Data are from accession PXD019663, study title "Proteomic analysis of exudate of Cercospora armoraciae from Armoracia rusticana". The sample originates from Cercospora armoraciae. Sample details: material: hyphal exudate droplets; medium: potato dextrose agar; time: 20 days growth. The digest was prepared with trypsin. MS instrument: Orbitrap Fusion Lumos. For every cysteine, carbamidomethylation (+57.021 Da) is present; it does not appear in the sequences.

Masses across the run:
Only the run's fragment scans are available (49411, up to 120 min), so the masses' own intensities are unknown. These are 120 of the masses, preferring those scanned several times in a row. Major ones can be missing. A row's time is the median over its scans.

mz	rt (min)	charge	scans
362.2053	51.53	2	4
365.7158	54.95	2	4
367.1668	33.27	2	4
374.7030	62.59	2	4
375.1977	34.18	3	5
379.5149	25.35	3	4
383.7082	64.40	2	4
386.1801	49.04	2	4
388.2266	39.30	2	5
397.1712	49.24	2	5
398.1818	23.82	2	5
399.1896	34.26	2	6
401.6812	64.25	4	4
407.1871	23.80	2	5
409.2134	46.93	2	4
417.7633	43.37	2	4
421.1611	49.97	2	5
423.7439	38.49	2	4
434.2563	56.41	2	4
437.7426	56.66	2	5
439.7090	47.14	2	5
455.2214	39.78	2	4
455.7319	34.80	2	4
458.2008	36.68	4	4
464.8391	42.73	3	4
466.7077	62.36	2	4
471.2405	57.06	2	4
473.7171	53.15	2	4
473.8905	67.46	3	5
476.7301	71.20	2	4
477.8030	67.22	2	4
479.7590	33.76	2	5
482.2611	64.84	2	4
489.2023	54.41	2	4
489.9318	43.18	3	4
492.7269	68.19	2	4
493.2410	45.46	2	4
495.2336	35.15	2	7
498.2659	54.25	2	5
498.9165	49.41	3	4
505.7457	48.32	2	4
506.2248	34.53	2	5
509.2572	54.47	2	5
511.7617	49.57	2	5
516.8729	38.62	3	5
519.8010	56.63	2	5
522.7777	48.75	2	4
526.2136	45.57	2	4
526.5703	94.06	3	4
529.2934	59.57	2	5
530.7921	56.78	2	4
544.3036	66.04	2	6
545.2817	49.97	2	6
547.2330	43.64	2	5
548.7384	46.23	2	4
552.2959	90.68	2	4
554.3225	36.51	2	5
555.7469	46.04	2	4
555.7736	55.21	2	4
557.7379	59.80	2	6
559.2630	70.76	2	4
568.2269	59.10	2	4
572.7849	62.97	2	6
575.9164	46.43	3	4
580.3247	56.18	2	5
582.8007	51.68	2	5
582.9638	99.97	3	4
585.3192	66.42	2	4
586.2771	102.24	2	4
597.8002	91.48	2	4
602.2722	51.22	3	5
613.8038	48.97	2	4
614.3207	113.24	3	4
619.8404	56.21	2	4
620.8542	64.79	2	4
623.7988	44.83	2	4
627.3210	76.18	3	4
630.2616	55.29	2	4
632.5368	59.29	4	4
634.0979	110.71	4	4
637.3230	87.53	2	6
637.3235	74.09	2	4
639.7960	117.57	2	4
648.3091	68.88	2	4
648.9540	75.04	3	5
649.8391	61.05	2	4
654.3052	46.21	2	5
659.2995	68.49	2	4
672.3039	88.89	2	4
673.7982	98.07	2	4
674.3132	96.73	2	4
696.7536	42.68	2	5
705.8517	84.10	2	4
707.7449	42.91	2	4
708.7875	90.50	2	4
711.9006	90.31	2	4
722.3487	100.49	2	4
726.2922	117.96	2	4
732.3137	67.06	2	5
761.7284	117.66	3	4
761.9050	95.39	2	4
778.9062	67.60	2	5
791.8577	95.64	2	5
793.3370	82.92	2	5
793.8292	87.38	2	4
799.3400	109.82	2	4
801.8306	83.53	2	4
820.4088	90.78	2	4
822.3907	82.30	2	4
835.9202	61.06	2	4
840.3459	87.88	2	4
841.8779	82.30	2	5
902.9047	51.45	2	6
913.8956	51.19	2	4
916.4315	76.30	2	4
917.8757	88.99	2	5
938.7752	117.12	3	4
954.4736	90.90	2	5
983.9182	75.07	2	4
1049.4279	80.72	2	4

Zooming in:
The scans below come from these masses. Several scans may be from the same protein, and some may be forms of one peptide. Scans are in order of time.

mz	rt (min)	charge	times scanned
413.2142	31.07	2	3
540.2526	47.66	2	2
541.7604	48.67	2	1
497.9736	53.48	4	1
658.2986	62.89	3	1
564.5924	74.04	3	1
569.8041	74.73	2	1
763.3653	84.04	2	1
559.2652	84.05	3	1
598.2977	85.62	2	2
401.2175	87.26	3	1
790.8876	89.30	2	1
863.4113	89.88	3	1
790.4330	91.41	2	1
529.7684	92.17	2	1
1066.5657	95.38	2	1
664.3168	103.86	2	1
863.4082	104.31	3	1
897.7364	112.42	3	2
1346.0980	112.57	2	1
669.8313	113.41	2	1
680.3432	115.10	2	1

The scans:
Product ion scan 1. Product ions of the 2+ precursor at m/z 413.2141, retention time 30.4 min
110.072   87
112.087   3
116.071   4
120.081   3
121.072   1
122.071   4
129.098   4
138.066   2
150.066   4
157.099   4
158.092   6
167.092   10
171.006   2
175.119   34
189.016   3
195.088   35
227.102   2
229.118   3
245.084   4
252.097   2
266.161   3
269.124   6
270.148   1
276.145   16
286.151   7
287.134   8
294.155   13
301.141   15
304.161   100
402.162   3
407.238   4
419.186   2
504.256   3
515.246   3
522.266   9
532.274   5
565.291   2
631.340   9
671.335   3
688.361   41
Top hit: HGVLDER (high, 99%)
Source protein: Glucose-methanol-choline oxidoreductase N-terminal domain-containing protein (CKM354_001161900, A0A9P3CYR5, Cercospora kikuchii)
Labelled peaks: imm(H) = 110.072, imm(R-NH3) = 112.087, y(1)-NH3 = 158.092, a(2) = 167.092, y(1) = 175.119, b(2) = 195.088, int LD = 229.118, a(3) = 266.161, b(3)-H2O = 276.145, y(2)-H2O = 286.151, y(2)-NH3 = 287.134, b(3) = 294.155, y(2) = 304.161, y(3)-NH3 = 402.162, b(4) = 407.238, y(3) = 419.186, b(5)-H2O = 504.256, y(4)-NH3 = 515.246, b(5) = 522.266, y(4) = 532.274, y(5) = 631.340, y(6)-NH3 = 671.335, y(6) = 688.361

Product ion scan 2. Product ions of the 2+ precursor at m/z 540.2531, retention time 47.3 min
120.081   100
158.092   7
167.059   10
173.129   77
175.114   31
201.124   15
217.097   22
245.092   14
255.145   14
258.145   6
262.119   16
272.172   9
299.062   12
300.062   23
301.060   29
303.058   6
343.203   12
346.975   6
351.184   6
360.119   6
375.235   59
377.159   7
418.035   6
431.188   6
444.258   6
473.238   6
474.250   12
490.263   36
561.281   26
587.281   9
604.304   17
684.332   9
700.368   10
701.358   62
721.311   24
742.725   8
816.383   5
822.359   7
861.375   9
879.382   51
Top hit: SLGTCSMAPR (high, 99%)
Source protein: Glucose-methanol-choline oxidoreductase N-terminal domain-containing protein (CKM354_001161900, A0A9P3CYR5, Cercospora kikuchii)
Labelled peaks: y(1)-NH3 = 158.092, a(2) = 173.129, b(2) = 201.124, y(2)-NH3 = 255.145, b(3) = 258.145, y(2) = 272.172, y(8)-H2O^2 = 431.188, y(4) = 474.250, y(5) = 561.281, y(6) = 721.311, y(7) = 822.359, y(8)-H2O = 861.375, y(8) = 879.382

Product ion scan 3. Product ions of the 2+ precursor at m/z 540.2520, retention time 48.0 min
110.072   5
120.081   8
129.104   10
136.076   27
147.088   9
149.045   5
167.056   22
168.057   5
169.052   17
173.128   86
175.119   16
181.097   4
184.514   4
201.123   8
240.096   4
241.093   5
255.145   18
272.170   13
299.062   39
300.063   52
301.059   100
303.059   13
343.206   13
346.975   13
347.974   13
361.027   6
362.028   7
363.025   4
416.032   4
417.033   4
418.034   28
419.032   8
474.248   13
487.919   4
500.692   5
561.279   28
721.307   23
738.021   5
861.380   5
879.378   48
The same precursor as scan 2. Recurring here: that scan's b(2), y(2), y(4), y(5), y(6) and y(8).
Top hit: SLGTCSMAPR (high, 99%)
Source protein: Glucose-methanol-choline oxidoreductase N-terminal domain-containing protein (CKM354_001161900, A0A9P3CYR5, Cercospora kikuchii)
Labelled peaks: a(2) = 173.128, y(1) = 175.119, b(2) = 201.123, y(2)-NH3 = 255.145, y(2) = 272.170, y(3) = 343.206, y(4) = 474.248, y(5) = 561.279, y(6) = 721.307, y(8)-H2O = 861.380, y(8) = 879.378

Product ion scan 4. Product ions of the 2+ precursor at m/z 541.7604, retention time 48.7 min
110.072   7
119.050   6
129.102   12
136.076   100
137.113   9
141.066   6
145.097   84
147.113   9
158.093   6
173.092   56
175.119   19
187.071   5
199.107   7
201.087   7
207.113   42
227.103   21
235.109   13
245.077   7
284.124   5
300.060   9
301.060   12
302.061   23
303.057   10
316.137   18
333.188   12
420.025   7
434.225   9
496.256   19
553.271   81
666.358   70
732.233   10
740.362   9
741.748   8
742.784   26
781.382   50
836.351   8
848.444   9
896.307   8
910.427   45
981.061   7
Top hit: TAEDLGYTGR (high, 99%)
Source protein: Glucose-methanol-choline oxidoreductase N-terminal domain-containing protein (CKM354_001161900, A0A9P3CYR5, Cercospora kikuchii)
Labelled peaks: imm(Y) = 136.076, a(2) = 145.097, y(1)-NH3 = 158.093, b(2) = 173.092, y(1) = 175.119, int AE = 201.087, int ED = 245.077, b(3)-H2O = 284.124, y(3) = 333.188, y(4) = 496.256, y(5) = 553.271, y(6) = 666.358, y(7) = 781.382, y(8) = 910.427

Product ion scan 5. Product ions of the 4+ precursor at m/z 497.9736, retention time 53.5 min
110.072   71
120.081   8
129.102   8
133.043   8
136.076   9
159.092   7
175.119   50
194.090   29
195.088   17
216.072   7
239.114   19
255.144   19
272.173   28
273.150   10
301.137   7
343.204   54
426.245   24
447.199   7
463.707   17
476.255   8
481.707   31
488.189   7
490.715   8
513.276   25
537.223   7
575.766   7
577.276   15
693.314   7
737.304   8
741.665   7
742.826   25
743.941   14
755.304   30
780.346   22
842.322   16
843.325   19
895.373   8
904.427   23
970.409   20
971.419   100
Top hit: HTETTWHSLGTCSM(+15.99)APR via the M+1 peak (high, 99%)
Source protein: Glucose-methanol-choline oxidoreductase N-terminal domain-containing protein (CKM354_001161900, A0A9P3CYR5, Cercospora kikuchii)
Labelled peaks: imm(H) = 110.072, imm(C(cam)) = 133.043, imm(W) = 159.092, y(1) = 175.119, b(2) = 239.114, y(2)-NH3 = 255.144, y(2) = 272.173, y(3) = 343.204, y(4)-CH4SO = 426.245, b(7)^2 = 447.199, b(8)-H2O^2 = 481.707, b(8)^2 = 490.715, y(5)-CH4SO = 513.276, b(10)^2 = 575.766, y(5) = 577.276, y(6) = 737.304, y(8) = 895.373

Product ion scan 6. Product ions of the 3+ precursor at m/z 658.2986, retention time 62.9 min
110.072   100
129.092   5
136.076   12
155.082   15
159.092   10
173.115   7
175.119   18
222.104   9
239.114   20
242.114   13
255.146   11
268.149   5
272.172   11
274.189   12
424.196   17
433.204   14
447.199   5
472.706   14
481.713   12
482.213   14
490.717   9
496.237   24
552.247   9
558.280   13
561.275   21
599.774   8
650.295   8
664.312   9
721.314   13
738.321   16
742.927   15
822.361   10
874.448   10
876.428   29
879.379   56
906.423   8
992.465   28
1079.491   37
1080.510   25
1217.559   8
Top hit: HTETTWHSLGTCSMAPR via the M+1 peak (high, 99%)
Source protein: Glucose-methanol-choline oxidoreductase N-terminal domain-containing protein (CKM354_001161900, A0A9P3CYR5, Cercospora kikuchii)
Labelled peaks: imm(H) = 110.072, imm(W) = 159.092, y(1) = 175.119, b(2) = 239.114, y(2)-NH3 = 255.146, y(2) = 272.172, b(7)^2 = 447.199, b(8)-H2O^2 = 481.713, b(8)-H2O^2 M+1 = 482.213, b(8)^2 = 490.717, b(5)-H2O = 552.247, y(5) = 561.275, y(11)-H2O^2 = 599.774, y(6) = 721.314, b(6)-H2O = 738.321, y(7) = 822.361, y(8) = 879.379, y(9) = 992.465, y(10) = 1079.491

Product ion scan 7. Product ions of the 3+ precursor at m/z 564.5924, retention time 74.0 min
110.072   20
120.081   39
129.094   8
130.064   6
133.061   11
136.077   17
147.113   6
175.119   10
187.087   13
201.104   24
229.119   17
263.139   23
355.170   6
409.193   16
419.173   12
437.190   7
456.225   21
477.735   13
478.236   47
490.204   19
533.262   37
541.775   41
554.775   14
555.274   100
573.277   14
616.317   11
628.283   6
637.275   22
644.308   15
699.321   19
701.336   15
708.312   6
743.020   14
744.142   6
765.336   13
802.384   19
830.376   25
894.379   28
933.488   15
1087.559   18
Top hit: RM(+15.99)DAFAGEVANNHPF (high, 99%)
Source protein: Glucose-methanol-choline oxidoreductase N-terminal domain-containing protein (CKM354_001161900, A0A9P3CYR5, Cercospora kikuchii)
Labelled peaks: imm(H) = 110.072, imm(F) = 120.081, y(2) = 263.139, b(3)-CH4SO = 355.170, b(3) = 419.173, int ANNH = 437.190, b(4) = 490.204, b(5)-CH4SO = 573.277, y(5) = 628.283, b(5) = 637.275, y(6) = 699.321, b(7)-CH4SO = 701.336, b(6) = 708.312, b(7) = 765.336, b(8)-CH4SO = 830.376, b(8) = 894.379

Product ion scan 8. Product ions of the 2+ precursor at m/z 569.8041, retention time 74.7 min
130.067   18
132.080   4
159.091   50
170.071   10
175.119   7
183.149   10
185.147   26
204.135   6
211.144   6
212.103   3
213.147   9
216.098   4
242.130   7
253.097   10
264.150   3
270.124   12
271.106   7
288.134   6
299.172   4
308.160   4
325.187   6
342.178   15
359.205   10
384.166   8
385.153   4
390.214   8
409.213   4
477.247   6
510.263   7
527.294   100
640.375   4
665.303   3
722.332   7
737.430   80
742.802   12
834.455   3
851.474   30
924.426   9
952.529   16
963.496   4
Top hit: WTNPLPAPSR (high, 99%)
Source protein: Glucose-methanol-choline oxidoreductase N-terminal domain-containing protein (CKM354_001161900, A0A9P3CYR5, Cercospora kikuchii)
Labelled peaks: imm(W) = 159.091, y(1) = 175.119, int PL-CO = 183.149, int PL = 211.144, int NP = 212.103, int TN = 216.098, y(5)^2 = 264.150, b(2)-H2O = 270.124, b(2) = 288.134, int NPL = 325.187, y(3)-NH3 = 342.178, y(3) = 359.205, b(3)-H2O = 384.166, b(3)-NH3 = 385.153, y(5)-NH3 = 510.263, y(5) = 527.294, y(6) = 640.375, y(7) = 737.430, y(8)-NH3 = 834.455, y(8) = 851.474, y(9) = 952.529

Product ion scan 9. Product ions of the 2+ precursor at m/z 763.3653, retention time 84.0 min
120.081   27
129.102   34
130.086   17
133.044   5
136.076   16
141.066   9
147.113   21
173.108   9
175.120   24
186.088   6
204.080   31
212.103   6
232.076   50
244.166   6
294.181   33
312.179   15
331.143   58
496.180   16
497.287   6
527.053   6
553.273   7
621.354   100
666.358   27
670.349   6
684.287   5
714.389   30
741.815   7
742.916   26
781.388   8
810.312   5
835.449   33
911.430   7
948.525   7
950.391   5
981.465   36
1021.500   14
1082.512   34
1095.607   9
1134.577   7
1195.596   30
Against scan 4, this peptide measures about 443.21 Da heavier. Recurring here: that scan's y(1), y(5), y(6) and y(7).
Top hit: CAVLTAEDLGYTGR (high, 99%)
Source protein: Glucose-methanol-choline oxidoreductase N-terminal domain-containing protein (CKM354_001161900, A0A9P3CYR5, Cercospora kikuchii)
Labelled peaks: a(1) = 133.044, imm(Y) = 136.076, y(1) = 175.120, a(2) = 204.080, b(2) = 232.076, b(3) = 331.143, y(5) = 553.273, y(6) = 666.358, y(7) = 781.388, y(9) = 981.465, y(10) = 1082.512, y(11) = 1195.596

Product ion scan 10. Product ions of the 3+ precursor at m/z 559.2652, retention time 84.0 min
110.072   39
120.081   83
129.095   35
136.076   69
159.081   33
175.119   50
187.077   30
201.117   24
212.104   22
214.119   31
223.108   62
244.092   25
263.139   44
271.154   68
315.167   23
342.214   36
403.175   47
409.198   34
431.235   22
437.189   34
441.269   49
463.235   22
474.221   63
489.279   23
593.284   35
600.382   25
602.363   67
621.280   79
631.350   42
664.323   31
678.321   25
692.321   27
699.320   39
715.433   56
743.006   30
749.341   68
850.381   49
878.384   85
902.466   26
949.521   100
Relative to scan 7, this peptide measures about 15.98 Da lighter. Recurring here: scan 7's y(2) and y(6). Moved by the same mass: that scan's b(5) to 621.280, b(6) to 692.321, b(7) to 749.341, b(8) to 878.384.
Top hit: RMDAFAGEVANNHPF (fairly high, 90%)
Source protein: Glucose-methanol-choline oxidoreductase N-terminal domain-containing protein (CKM354_001161900, A0A9P3CYR5, Cercospora kikuchii)
Labelled peaks: imm(H) = 110.072, imm(F) = 120.081, y(2) = 263.139, b(3) = 403.175, int ANNH = 437.189, a(5) = 593.284, b(5) = 621.280, a(6) = 664.323, b(6) = 692.321, y(6) = 699.320, b(7) = 749.341, b(8) = 878.384

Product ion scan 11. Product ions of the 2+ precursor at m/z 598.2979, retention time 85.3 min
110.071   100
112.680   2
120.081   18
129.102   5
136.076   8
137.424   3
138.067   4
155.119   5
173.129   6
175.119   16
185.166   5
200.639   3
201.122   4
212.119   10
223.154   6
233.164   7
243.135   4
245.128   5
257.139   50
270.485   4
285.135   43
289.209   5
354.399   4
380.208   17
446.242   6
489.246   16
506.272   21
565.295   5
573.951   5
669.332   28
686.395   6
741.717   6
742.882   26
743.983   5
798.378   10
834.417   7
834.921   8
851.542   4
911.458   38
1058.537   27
Top hit: HFLEYPFSR (high, 99%)
Source protein: Glucose-methanol-choline oxidoreductase N-terminal domain-containing protein (CKM354_001161900, A0A9P3CYR5, Cercospora kikuchii)
Labelled peaks: imm(H) = 110.071, imm(F) = 120.081, imm(Y) = 136.076, y(1) = 175.119, int LE = 243.135, y(2)-NH3 = 245.128, a(2) = 257.139, b(2) = 285.135, b(3)-H2O = 380.208, y(4)-NH3 = 489.246, y(4) = 506.272, y(5) = 669.332, y(6) = 798.378, y(7) = 911.458, y(8) = 1058.537

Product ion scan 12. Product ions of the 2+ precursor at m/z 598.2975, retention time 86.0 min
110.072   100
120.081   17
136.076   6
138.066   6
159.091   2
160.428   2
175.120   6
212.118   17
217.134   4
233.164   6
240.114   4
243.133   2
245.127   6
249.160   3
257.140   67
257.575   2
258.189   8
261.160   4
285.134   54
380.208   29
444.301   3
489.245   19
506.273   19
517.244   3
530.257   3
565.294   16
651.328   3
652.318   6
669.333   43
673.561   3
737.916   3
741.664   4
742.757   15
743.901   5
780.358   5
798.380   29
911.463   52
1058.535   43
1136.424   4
Same precursor as scan 11. The peaks in common include that scan's b(2), y(1), y(4), y(5), y(6), y(7) and y(8).
Top hit: HFLEYPFSR (high, 99%)
Source protein: Glucose-methanol-choline oxidoreductase N-terminal domain-containing protein (CKM354_001161900, A0A9P3CYR5, Cercospora kikuchii)
Labelled peaks: imm(H) = 110.072, imm(F) = 120.081, imm(Y) = 136.076, y(1) = 175.120, int FL-CO = 233.164, int LE = 243.133, y(2)-NH3 = 245.127, a(2) = 257.140, int FL = 261.160, b(2) = 285.134, b(3)-H2O = 380.208, y(4)-NH3 = 489.245, y(4) = 506.273, y(5)-H2O = 651.328, y(5) = 669.333, y(6) = 798.380, y(7) = 911.463, y(8) = 1058.535

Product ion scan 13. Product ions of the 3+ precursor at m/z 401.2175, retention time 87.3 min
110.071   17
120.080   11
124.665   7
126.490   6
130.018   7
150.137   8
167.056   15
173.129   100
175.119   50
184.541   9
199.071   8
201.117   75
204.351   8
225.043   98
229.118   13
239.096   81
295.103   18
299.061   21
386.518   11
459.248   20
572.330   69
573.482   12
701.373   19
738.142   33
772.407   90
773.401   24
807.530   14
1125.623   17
Top hit: VESIAEIFHR via the M+1 peak (high, 99%)
Source protein: alkaline phosphatase (CKM354_000971800, A0A9P3CPM3, Cercospora kikuchii)
Labelled peaks: imm(H) = 110.071, imm(F) = 120.080, y(1) = 175.119, b(2) = 229.118, y(3) = 459.248, y(4) = 572.330, y(5) = 701.373, y(6) = 772.407

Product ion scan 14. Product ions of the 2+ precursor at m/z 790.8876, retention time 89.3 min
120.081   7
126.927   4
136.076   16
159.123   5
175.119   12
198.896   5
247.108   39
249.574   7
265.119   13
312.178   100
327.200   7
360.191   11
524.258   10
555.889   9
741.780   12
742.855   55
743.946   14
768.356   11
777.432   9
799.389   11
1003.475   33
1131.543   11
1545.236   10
Top hit: YTLAQGFGAFPDHR via the M+1 peak (high, 99%)
Source protein: alkaline phosphatase (CKM354_000971800, A0A9P3CPM3, Cercospora kikuchii)
Labelled peaks: imm(F) = 120.081, imm(Y) = 136.076, y(1) = 175.119, b(2)-H2O = 247.108, b(2) = 265.119, y(2) = 312.178, b(3)-H2O = 360.191, y(4) = 524.258, y(7) = 799.389, y(9) = 1003.475, y(10) = 1131.543

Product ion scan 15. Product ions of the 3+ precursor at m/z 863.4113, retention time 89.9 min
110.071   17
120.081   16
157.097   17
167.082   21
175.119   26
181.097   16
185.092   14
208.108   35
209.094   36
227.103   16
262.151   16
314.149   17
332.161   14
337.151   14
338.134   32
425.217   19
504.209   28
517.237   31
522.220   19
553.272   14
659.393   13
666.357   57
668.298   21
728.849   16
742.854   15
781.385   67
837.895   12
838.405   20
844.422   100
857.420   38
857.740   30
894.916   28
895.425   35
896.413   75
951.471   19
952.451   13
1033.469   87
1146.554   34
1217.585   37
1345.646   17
Top hit: QPEPSFLNSNQQALHDDLQYSR via the M+1 peak (high, 99%)
Source protein: Glucose-methanol-choline oxidoreductase N-terminal domain-containing protein (CKM354_001161900, A0A9P3CYR5, Cercospora kikuchii)
Labelled peaks: imm(H) = 110.071, imm(F) = 120.081, int PS-CO = 157.097, int PS-H2O = 167.082, y(1) = 175.119, int PS = 185.092, b(2)-H2O = 208.108, b(2)-NH3 = 209.094, int PE = 227.103, y(2) = 262.151, int PSF-H2O = 314.149, int PSF = 332.161, b(3)-H2O = 337.151, b(3)-NH3 = 338.134, y(3) = 425.217, y(8)^2 = 517.237, b(5)-NH3 = 522.220, y(4) = 553.272, y(5) = 666.357, b(6)-H2O = 668.298, y(12)-NH3^2 = 728.849, y(6) = 781.385, y(14)^2 = 837.895, y(15)^2 = 894.916, b(8)-H2O = 895.425, y(7) = 896.413, y(8) = 1033.469, y(9) = 1146.554, y(10) = 1217.585, y(11) = 1345.646

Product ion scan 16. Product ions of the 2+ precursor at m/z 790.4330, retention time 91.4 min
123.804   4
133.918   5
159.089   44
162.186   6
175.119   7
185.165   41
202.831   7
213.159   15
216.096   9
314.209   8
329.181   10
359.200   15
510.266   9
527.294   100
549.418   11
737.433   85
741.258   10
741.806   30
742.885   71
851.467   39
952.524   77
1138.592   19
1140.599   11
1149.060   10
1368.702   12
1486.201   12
Relative to scan 8, the neutral mass is about 441.26 Da heavier. Shared peaks include scan 8's y(1), y(3), y(5), y(7), y(8) and y(9).
Top hit: LVTGAWTNPLPAPSR (high, 99%)
Source protein: Glucose-methanol-choline oxidoreductase N-terminal domain-containing protein (CKM354_001161900, A0A9P3CYR5, Cercospora kikuchii)
Labelled peaks: imm(W) = 159.089, y(1) = 175.119, a(2) = 185.165, b(2) = 213.159, int TN = 216.096, b(3) = 314.209, int VTGA = 329.181, y(3) = 359.200, y(5)-NH3 = 510.266, y(5) = 527.294, y(7) = 737.433, y(8) = 851.467, y(9) = 952.524, y(10) = 1138.592

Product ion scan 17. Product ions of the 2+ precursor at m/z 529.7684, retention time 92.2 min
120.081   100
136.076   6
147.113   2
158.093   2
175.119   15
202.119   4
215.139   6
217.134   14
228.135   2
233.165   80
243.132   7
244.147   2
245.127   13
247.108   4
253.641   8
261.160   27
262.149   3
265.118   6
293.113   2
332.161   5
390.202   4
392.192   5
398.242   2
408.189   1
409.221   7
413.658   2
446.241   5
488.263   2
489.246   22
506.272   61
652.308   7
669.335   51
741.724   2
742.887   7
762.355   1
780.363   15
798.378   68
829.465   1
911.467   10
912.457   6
Compared with scan 12, the neutral mass is about 137.06 Da lighter. The peaks in common include that scan's y(1), y(4), y(5), y(6) and y(7).
Top hit: FLEYPFSR (high, 99%)
Source protein: Glucose-methanol-choline oxidoreductase N-terminal domain-containing protein (CKM354_001161900, A0A9P3CYR5, Cercospora kikuchii)
Labelled peaks: imm(F) = 120.081, imm(Y) = 136.076, y(1)-NH3 = 158.093, y(1) = 175.119, int LE-CO = 215.139, a(2) = 233.165, int LE = 243.132, y(2)-NH3 = 245.127, y(4)^2 = 253.641, b(2) = 261.160, y(2) = 262.149, int EY-CO = 265.118, int EY = 293.113, int PFS = 332.161, b(3) = 390.202, y(3)-NH3 = 392.192, int YPF = 408.189, y(3) = 409.221, y(4)-H2O = 488.263, y(4)-NH3 = 489.246, y(4) = 506.272, y(5)-NH3 = 652.308, y(5) = 669.335, y(6)-H2O = 780.363, y(6) = 798.378, y(7) = 911.467

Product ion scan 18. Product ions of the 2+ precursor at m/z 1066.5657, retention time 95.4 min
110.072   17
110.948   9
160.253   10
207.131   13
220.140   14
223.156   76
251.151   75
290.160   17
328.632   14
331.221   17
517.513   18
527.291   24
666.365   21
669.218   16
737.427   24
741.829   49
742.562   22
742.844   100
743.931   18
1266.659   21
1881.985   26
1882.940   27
Top hit: HITSNLVTGAWTNPLPAPSR (fairly high, 90%)
Source protein: Glucose-methanol-choline oxidoreductase N-terminal domain-containing protein (CKM354_001161900, A0A9P3CYR5, Cercospora kikuchii)
Labelled peaks: imm(H) = 110.072, a(2) = 223.156, b(2) = 251.151, y(5) = 527.291, b(6) = 666.365, y(7) = 737.427, y(12) = 1266.659, y(18) = 1881.985

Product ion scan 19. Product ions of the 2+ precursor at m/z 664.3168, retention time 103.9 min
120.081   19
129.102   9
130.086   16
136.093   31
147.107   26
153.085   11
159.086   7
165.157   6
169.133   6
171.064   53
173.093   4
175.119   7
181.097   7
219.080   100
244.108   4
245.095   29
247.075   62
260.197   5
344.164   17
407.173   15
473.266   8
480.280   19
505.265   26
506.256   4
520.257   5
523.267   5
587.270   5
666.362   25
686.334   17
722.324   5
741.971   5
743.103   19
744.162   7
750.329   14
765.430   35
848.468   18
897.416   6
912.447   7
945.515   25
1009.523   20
Top hit: DMAPM(+15.99)VWGYIK via the M+1 peak (high, 98%)
Source protein: Glucose-methanol-choline oxidoreductase N-terminal domain-containing protein (CKM354_001161900, A0A9P3CYR5, Cercospora kikuchii)
Labelled peaks: y(1)-H2O = 129.102, y(1)-NH3 = 130.086, a(2) = 219.080, int WG = 244.108, int PM(+15.99) = 245.095, b(2) = 247.075, y(2) = 260.197, int PM(+15.99)V = 344.164, int WGY = 407.173, y(8)-CH4SO^2 = 473.266, y(4) = 480.280, y(8)^2 = 505.265, int WGYI = 520.257, y(5) = 666.362, int PM(+15.99)VWGY = 750.329, y(6) = 765.430, y(7)-CH4SO = 848.468, y(8)-CH4SO = 945.515, y(8) = 1009.523

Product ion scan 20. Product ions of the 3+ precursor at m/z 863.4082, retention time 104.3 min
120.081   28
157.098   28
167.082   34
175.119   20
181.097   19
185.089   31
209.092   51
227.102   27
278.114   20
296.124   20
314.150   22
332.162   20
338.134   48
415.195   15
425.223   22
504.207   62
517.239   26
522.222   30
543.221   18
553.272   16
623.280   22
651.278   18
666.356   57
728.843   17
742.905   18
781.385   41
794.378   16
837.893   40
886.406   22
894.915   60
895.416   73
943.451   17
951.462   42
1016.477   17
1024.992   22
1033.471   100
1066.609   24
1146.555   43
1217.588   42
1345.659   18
Top hit: Q(+0.98)PEPSFLNSNQQALHDDLQYSR (medium, 65%); else QPEPSFLNSNQQALHDDLQYSR via the M+1 peak (very low, 20%)
Either deamidation, or the instrument picked a heavier isotope.
Source protein: Glucose-methanol-choline oxidoreductase N-terminal domain-containing protein (CKM354_001161900, A0A9P3CYR5, Cercospora kikuchii)
Labelled peaks under the best match: imm(F) = 120.081, y(1) = 175.119, b(2)-H2O = 209.092, b(2) = 227.102, int PSF-H2O = 314.150, int PSF = 332.162, b(3)-H2O = 338.134, y(8)^2 = 517.239, b(5)-H2O = 522.222, y(4) = 553.272, y(5) = 666.356, y(12)-NH3^2 = 728.843, y(6) = 781.385, y(13)^2 = 794.378, y(14)^2 = 837.893, y(15)-NH3^2 = 886.406, y(15)^2 = 894.915, b(16)-H2O^2 = 895.416, y(16)^2 = 951.462, y(17)-NH3^2 = 1016.477, y(17)^2 = 1024.992, y(8) = 1033.471, y(9) = 1146.555, y(10) = 1217.588, y(11) = 1345.659

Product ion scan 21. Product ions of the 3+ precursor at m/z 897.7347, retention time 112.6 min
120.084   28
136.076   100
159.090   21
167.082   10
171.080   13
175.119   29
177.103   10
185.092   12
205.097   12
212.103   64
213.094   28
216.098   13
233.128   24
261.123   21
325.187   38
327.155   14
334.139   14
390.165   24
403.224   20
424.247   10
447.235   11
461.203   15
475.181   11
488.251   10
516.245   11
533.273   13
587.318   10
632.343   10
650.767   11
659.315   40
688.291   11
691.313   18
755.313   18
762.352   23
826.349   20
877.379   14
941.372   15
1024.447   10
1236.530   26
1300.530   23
Top hit: GFTNIVSPNPYEAPDFDAGFM(+15.99)NDR via the M+1 peak (fairly high, 90%)
Source protein: Glucose-methanol-choline oxidoreductase N-terminal domain-containing protein (CKM354_001161900, A0A9P3CYR5, Cercospora kikuchii)
Labelled peaks: imm(Y) = 136.076, y(1) = 175.119, a(2) = 177.103, b(2) = 205.097, int FDA = 334.139, int PYE = 390.165, int PYEA = 461.203, int PDFD = 475.181, b(5)-NH3 = 516.245, b(5) = 533.273, b(6) = 632.343, y(11)^2 = 650.767, y(6)-CH4SO = 691.313, y(6) = 755.313, y(7)-CH4SO = 762.352, y(7) = 826.349, y(8)-CH4SO = 877.379, y(8) = 941.372, y(9)-CH4SO = 1024.447, y(11)-CH4SO = 1236.530, y(11) = 1300.530

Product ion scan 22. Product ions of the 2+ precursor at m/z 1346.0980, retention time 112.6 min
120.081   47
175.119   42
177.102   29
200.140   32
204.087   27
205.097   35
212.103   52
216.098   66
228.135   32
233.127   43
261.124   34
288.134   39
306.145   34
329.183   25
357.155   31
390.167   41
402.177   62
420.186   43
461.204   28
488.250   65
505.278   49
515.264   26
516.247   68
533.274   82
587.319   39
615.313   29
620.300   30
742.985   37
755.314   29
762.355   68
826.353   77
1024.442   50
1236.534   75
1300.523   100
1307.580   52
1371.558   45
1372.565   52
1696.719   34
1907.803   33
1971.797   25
Top hit: GFTNIVSPNPYEAPDFDAGFM(+15.99)NDR via the M+1 peak (fairly high, 90%)
Source protein: Glucose-methanol-choline oxidoreductase N-terminal domain-containing protein (CKM354_001161900, A0A9P3CYR5, Cercospora kikuchii)
Labelled peaks: imm(F) = 120.081, y(1) = 175.119, a(2) = 177.102, int NI-CO = 200.140, b(2) = 205.097, int PN = 212.103, int TN = 216.098, int NI = 228.135, int PY-CO = 233.127, int PY = 261.124, b(3)-H2O = 288.134, b(3) = 306.145, int TNI = 329.183, int PYE = 390.167, b(4)-H2O = 402.177, b(4) = 420.186, int PYEA = 461.204, a(5) = 505.278, b(5)-H2O = 515.264, b(5)-NH3 = 516.247, b(5) = 533.274, b(6)-NH3 = 615.313, y(6) = 755.314, y(7)-CH4SO = 762.355, y(7) = 826.353, y(9)-CH4SO = 1024.442, y(11)-CH4SO = 1236.534, y(11) = 1300.523, y(12) = 1371.558, y(12) M+1 = 1372.565, y(15)-CH4SO = 1696.719, y(17) = 1971.797

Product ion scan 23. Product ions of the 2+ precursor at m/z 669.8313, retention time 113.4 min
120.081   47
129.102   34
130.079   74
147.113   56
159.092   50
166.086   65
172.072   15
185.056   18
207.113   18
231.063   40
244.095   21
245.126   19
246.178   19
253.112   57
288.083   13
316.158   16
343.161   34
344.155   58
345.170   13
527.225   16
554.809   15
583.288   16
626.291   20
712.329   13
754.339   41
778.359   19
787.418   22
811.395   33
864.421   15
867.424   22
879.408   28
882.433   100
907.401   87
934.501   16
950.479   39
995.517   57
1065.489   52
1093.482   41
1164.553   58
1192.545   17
Top hit: DDLLAVEEWVK with a sodium ion in place of a proton (+21.982 Da); the site is not settled (fairly high, 90%)
Source protein: Glucose-methanol-choline oxidoreductase N-terminal domain-containing protein (CKM354_001161900, A0A9P3CYR5, Cercospora kikuchii)
Labelled peaks: y(1)-H2O = 129.102, y(1) = 147.113, imm(W) = 159.092, b(2) = 231.063, y(2) = 246.178, y(9)^2 = 554.809, y(5) = 712.329, b(7) = 778.359, y(6) = 811.395, y(7)-H2O = 864.421, a(8) = 879.408, y(7) = 882.433, b(8) = 907.401, y(8) = 995.517, a(9) = 1065.489, b(9) = 1093.482, a(10) = 1164.553, b(10) = 1192.545

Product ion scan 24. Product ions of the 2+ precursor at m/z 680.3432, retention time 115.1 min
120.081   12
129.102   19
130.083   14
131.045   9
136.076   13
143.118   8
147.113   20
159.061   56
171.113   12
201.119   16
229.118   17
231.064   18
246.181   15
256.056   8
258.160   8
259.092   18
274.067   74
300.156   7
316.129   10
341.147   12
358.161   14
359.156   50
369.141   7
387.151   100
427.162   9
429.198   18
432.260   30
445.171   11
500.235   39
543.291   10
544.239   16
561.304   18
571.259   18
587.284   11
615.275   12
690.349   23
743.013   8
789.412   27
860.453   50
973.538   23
Top hit: (+43.01)-DDLLAVEEWVK (fairly high, 85%)
Source protein: Glucose-methanol-choline oxidoreductase N-terminal domain-containing protein (CKM354_001161900, A0A9P3CYR5, Cercospora kikuchii)
Labelled peaks: y(1)-H2O = 129.102, a(1) = 131.045, int AV-CO = 143.118, y(1) = 147.113, int AV = 171.113, int DL = 229.118, y(2) = 246.181, b(2)-H2O = 256.056, int EE = 259.092, b(2) = 274.067, int AVE = 300.156, int EW = 316.129, int VEE = 358.161, a(3) = 359.156, b(3)-H2O = 369.141, b(3) = 387.151, int EEW-H2O = 427.162, int AVEE = 429.198, y(3) = 432.260, int EEW = 445.171, b(4) = 500.235, y(4)-H2O = 543.291, int VEEW = 544.239, y(4) = 561.304, y(5) = 690.349, y(6) = 789.412, y(7) = 860.453, y(8) = 973.538

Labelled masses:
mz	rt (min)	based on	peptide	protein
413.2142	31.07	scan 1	HGVLDER	Glucose-methanol-choline oxidoreductase N-terminal domain-containing protein (A0A9P3CYR5)
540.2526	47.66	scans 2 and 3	SLGTCSMAPR	Glucose-methanol-choline oxidoreductase N-terminal domain-containing protein (A0A9P3CYR5)
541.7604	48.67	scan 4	TAEDLGYTGR	Glucose-methanol-choline oxidoreductase N-terminal domain-containing protein (A0A9P3CYR5)
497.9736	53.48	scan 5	HTETTWHSLGTCSM(+15.99)APR via the M+1 peak	Glucose-methanol-choline oxidoreductase N-terminal domain-containing protein (A0A9P3CYR5)
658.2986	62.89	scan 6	HTETTWHSLGTCSMAPR via the M+1 peak	Glucose-methanol-choline oxidoreductase N-terminal domain-containing protein (A0A9P3CYR5)
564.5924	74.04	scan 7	RM(+15.99)DAFAGEVANNHPF	Glucose-methanol-choline oxidoreductase N-terminal domain-containing protein (A0A9P3CYR5)
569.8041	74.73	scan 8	WTNPLPAPSR	Glucose-methanol-choline oxidoreductase N-terminal domain-containing protein (A0A9P3CYR5)
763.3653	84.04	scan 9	CAVLTAEDLGYTGR	Glucose-methanol-choline oxidoreductase N-terminal domain-containing protein (A0A9P3CYR5)
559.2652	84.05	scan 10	RMDAFAGEVANNHPF	Glucose-methanol-choline oxidoreductase N-terminal domain-containing protein (A0A9P3CYR5)
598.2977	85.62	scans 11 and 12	HFLEYPFSR	Glucose-methanol-choline oxidoreductase N-terminal domain-containing protein (A0A9P3CYR5)
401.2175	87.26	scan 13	VESIAEIFHR via the M+1 peak	alkaline phosphatase (A0A9P3CPM3)
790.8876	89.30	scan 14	YTLAQGFGAFPDHR via the M+1 peak	alkaline phosphatase (A0A9P3CPM3)
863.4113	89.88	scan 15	QPEPSFLNSNQQALHDDLQYSR via the M+1 peak	Glucose-methanol-choline oxidoreductase N-terminal domain-containing protein (A0A9P3CYR5)
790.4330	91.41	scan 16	LVTGAWTNPLPAPSR	Glucose-methanol-choline oxidoreductase N-terminal domain-containing protein (A0A9P3CYR5)
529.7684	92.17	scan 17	FLEYPFSR	Glucose-methanol-choline oxidoreductase N-terminal domain-containing protein (A0A9P3CYR5)
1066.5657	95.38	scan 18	HITSNLVTGAWTNPLPAPSR	Glucose-methanol-choline oxidoreductase N-terminal domain-containing protein (A0A9P3CYR5)
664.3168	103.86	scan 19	DMAPM(+15.99)VWGYIK via the M+1 peak	Glucose-methanol-choline oxidoreductase N-terminal domain-containing protein (A0A9P3CYR5)
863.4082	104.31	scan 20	Q(+0.98)PEPSFLNSNQQALHDDLQYSR (uncertain)	Glucose-methanol-choline oxidoreductase N-terminal domain-containing protein (A0A9P3CYR5)
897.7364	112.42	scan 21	GFTNIVSPNPYEAPDFDAGFM(+15.99)NDR via the M+1 peak	Glucose-methanol-choline oxidoreductase N-terminal domain-containing protein (A0A9P3CYR5)
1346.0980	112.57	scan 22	GFTNIVSPNPYEAPDFDAGFM(+15.99)NDR via the M+1 peak	Glucose-methanol-choline oxidoreductase N-terminal domain-containing protein (A0A9P3CYR5)
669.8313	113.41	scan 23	DDLLAVEEWVK with a sodium ion in place of a proton (+21.982 Da); the site is not settled	Glucose-methanol-choline oxidoreductase N-terminal domain-containing protein (A0A9P3CYR5)
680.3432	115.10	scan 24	(+43.01)-DDLLAVEEWVK	Glucose-methanol-choline oxidoreductase N-terminal domain-containing protein (A0A9P3CYR5)

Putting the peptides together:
- Scans 1, 2, 3, 4, 5, 6, 7, 8, 9, 10, 11, 12, 15, 16, 17, 18, 19, 20, 21, 22, 23 and 24: 15 peptides of Glucose-methanol-choline oxidoreductase N-terminal domain-containing protein (CKM354_001161900, A0A9P3CYR5, Cercospora kikuchii). These scans cover residues 422-454, 456-466, 473-487, 512-564, 566-582, 590-596 and 632-645 of its 666 residues.
- Scans 13 and 14: 2 peptides of alkaline phosphatase (CKM354_000971800, A0A9P3CPM3, Cercospora kikuchii). These scans cover residues 257-266 and 550-563 of its 716 residues.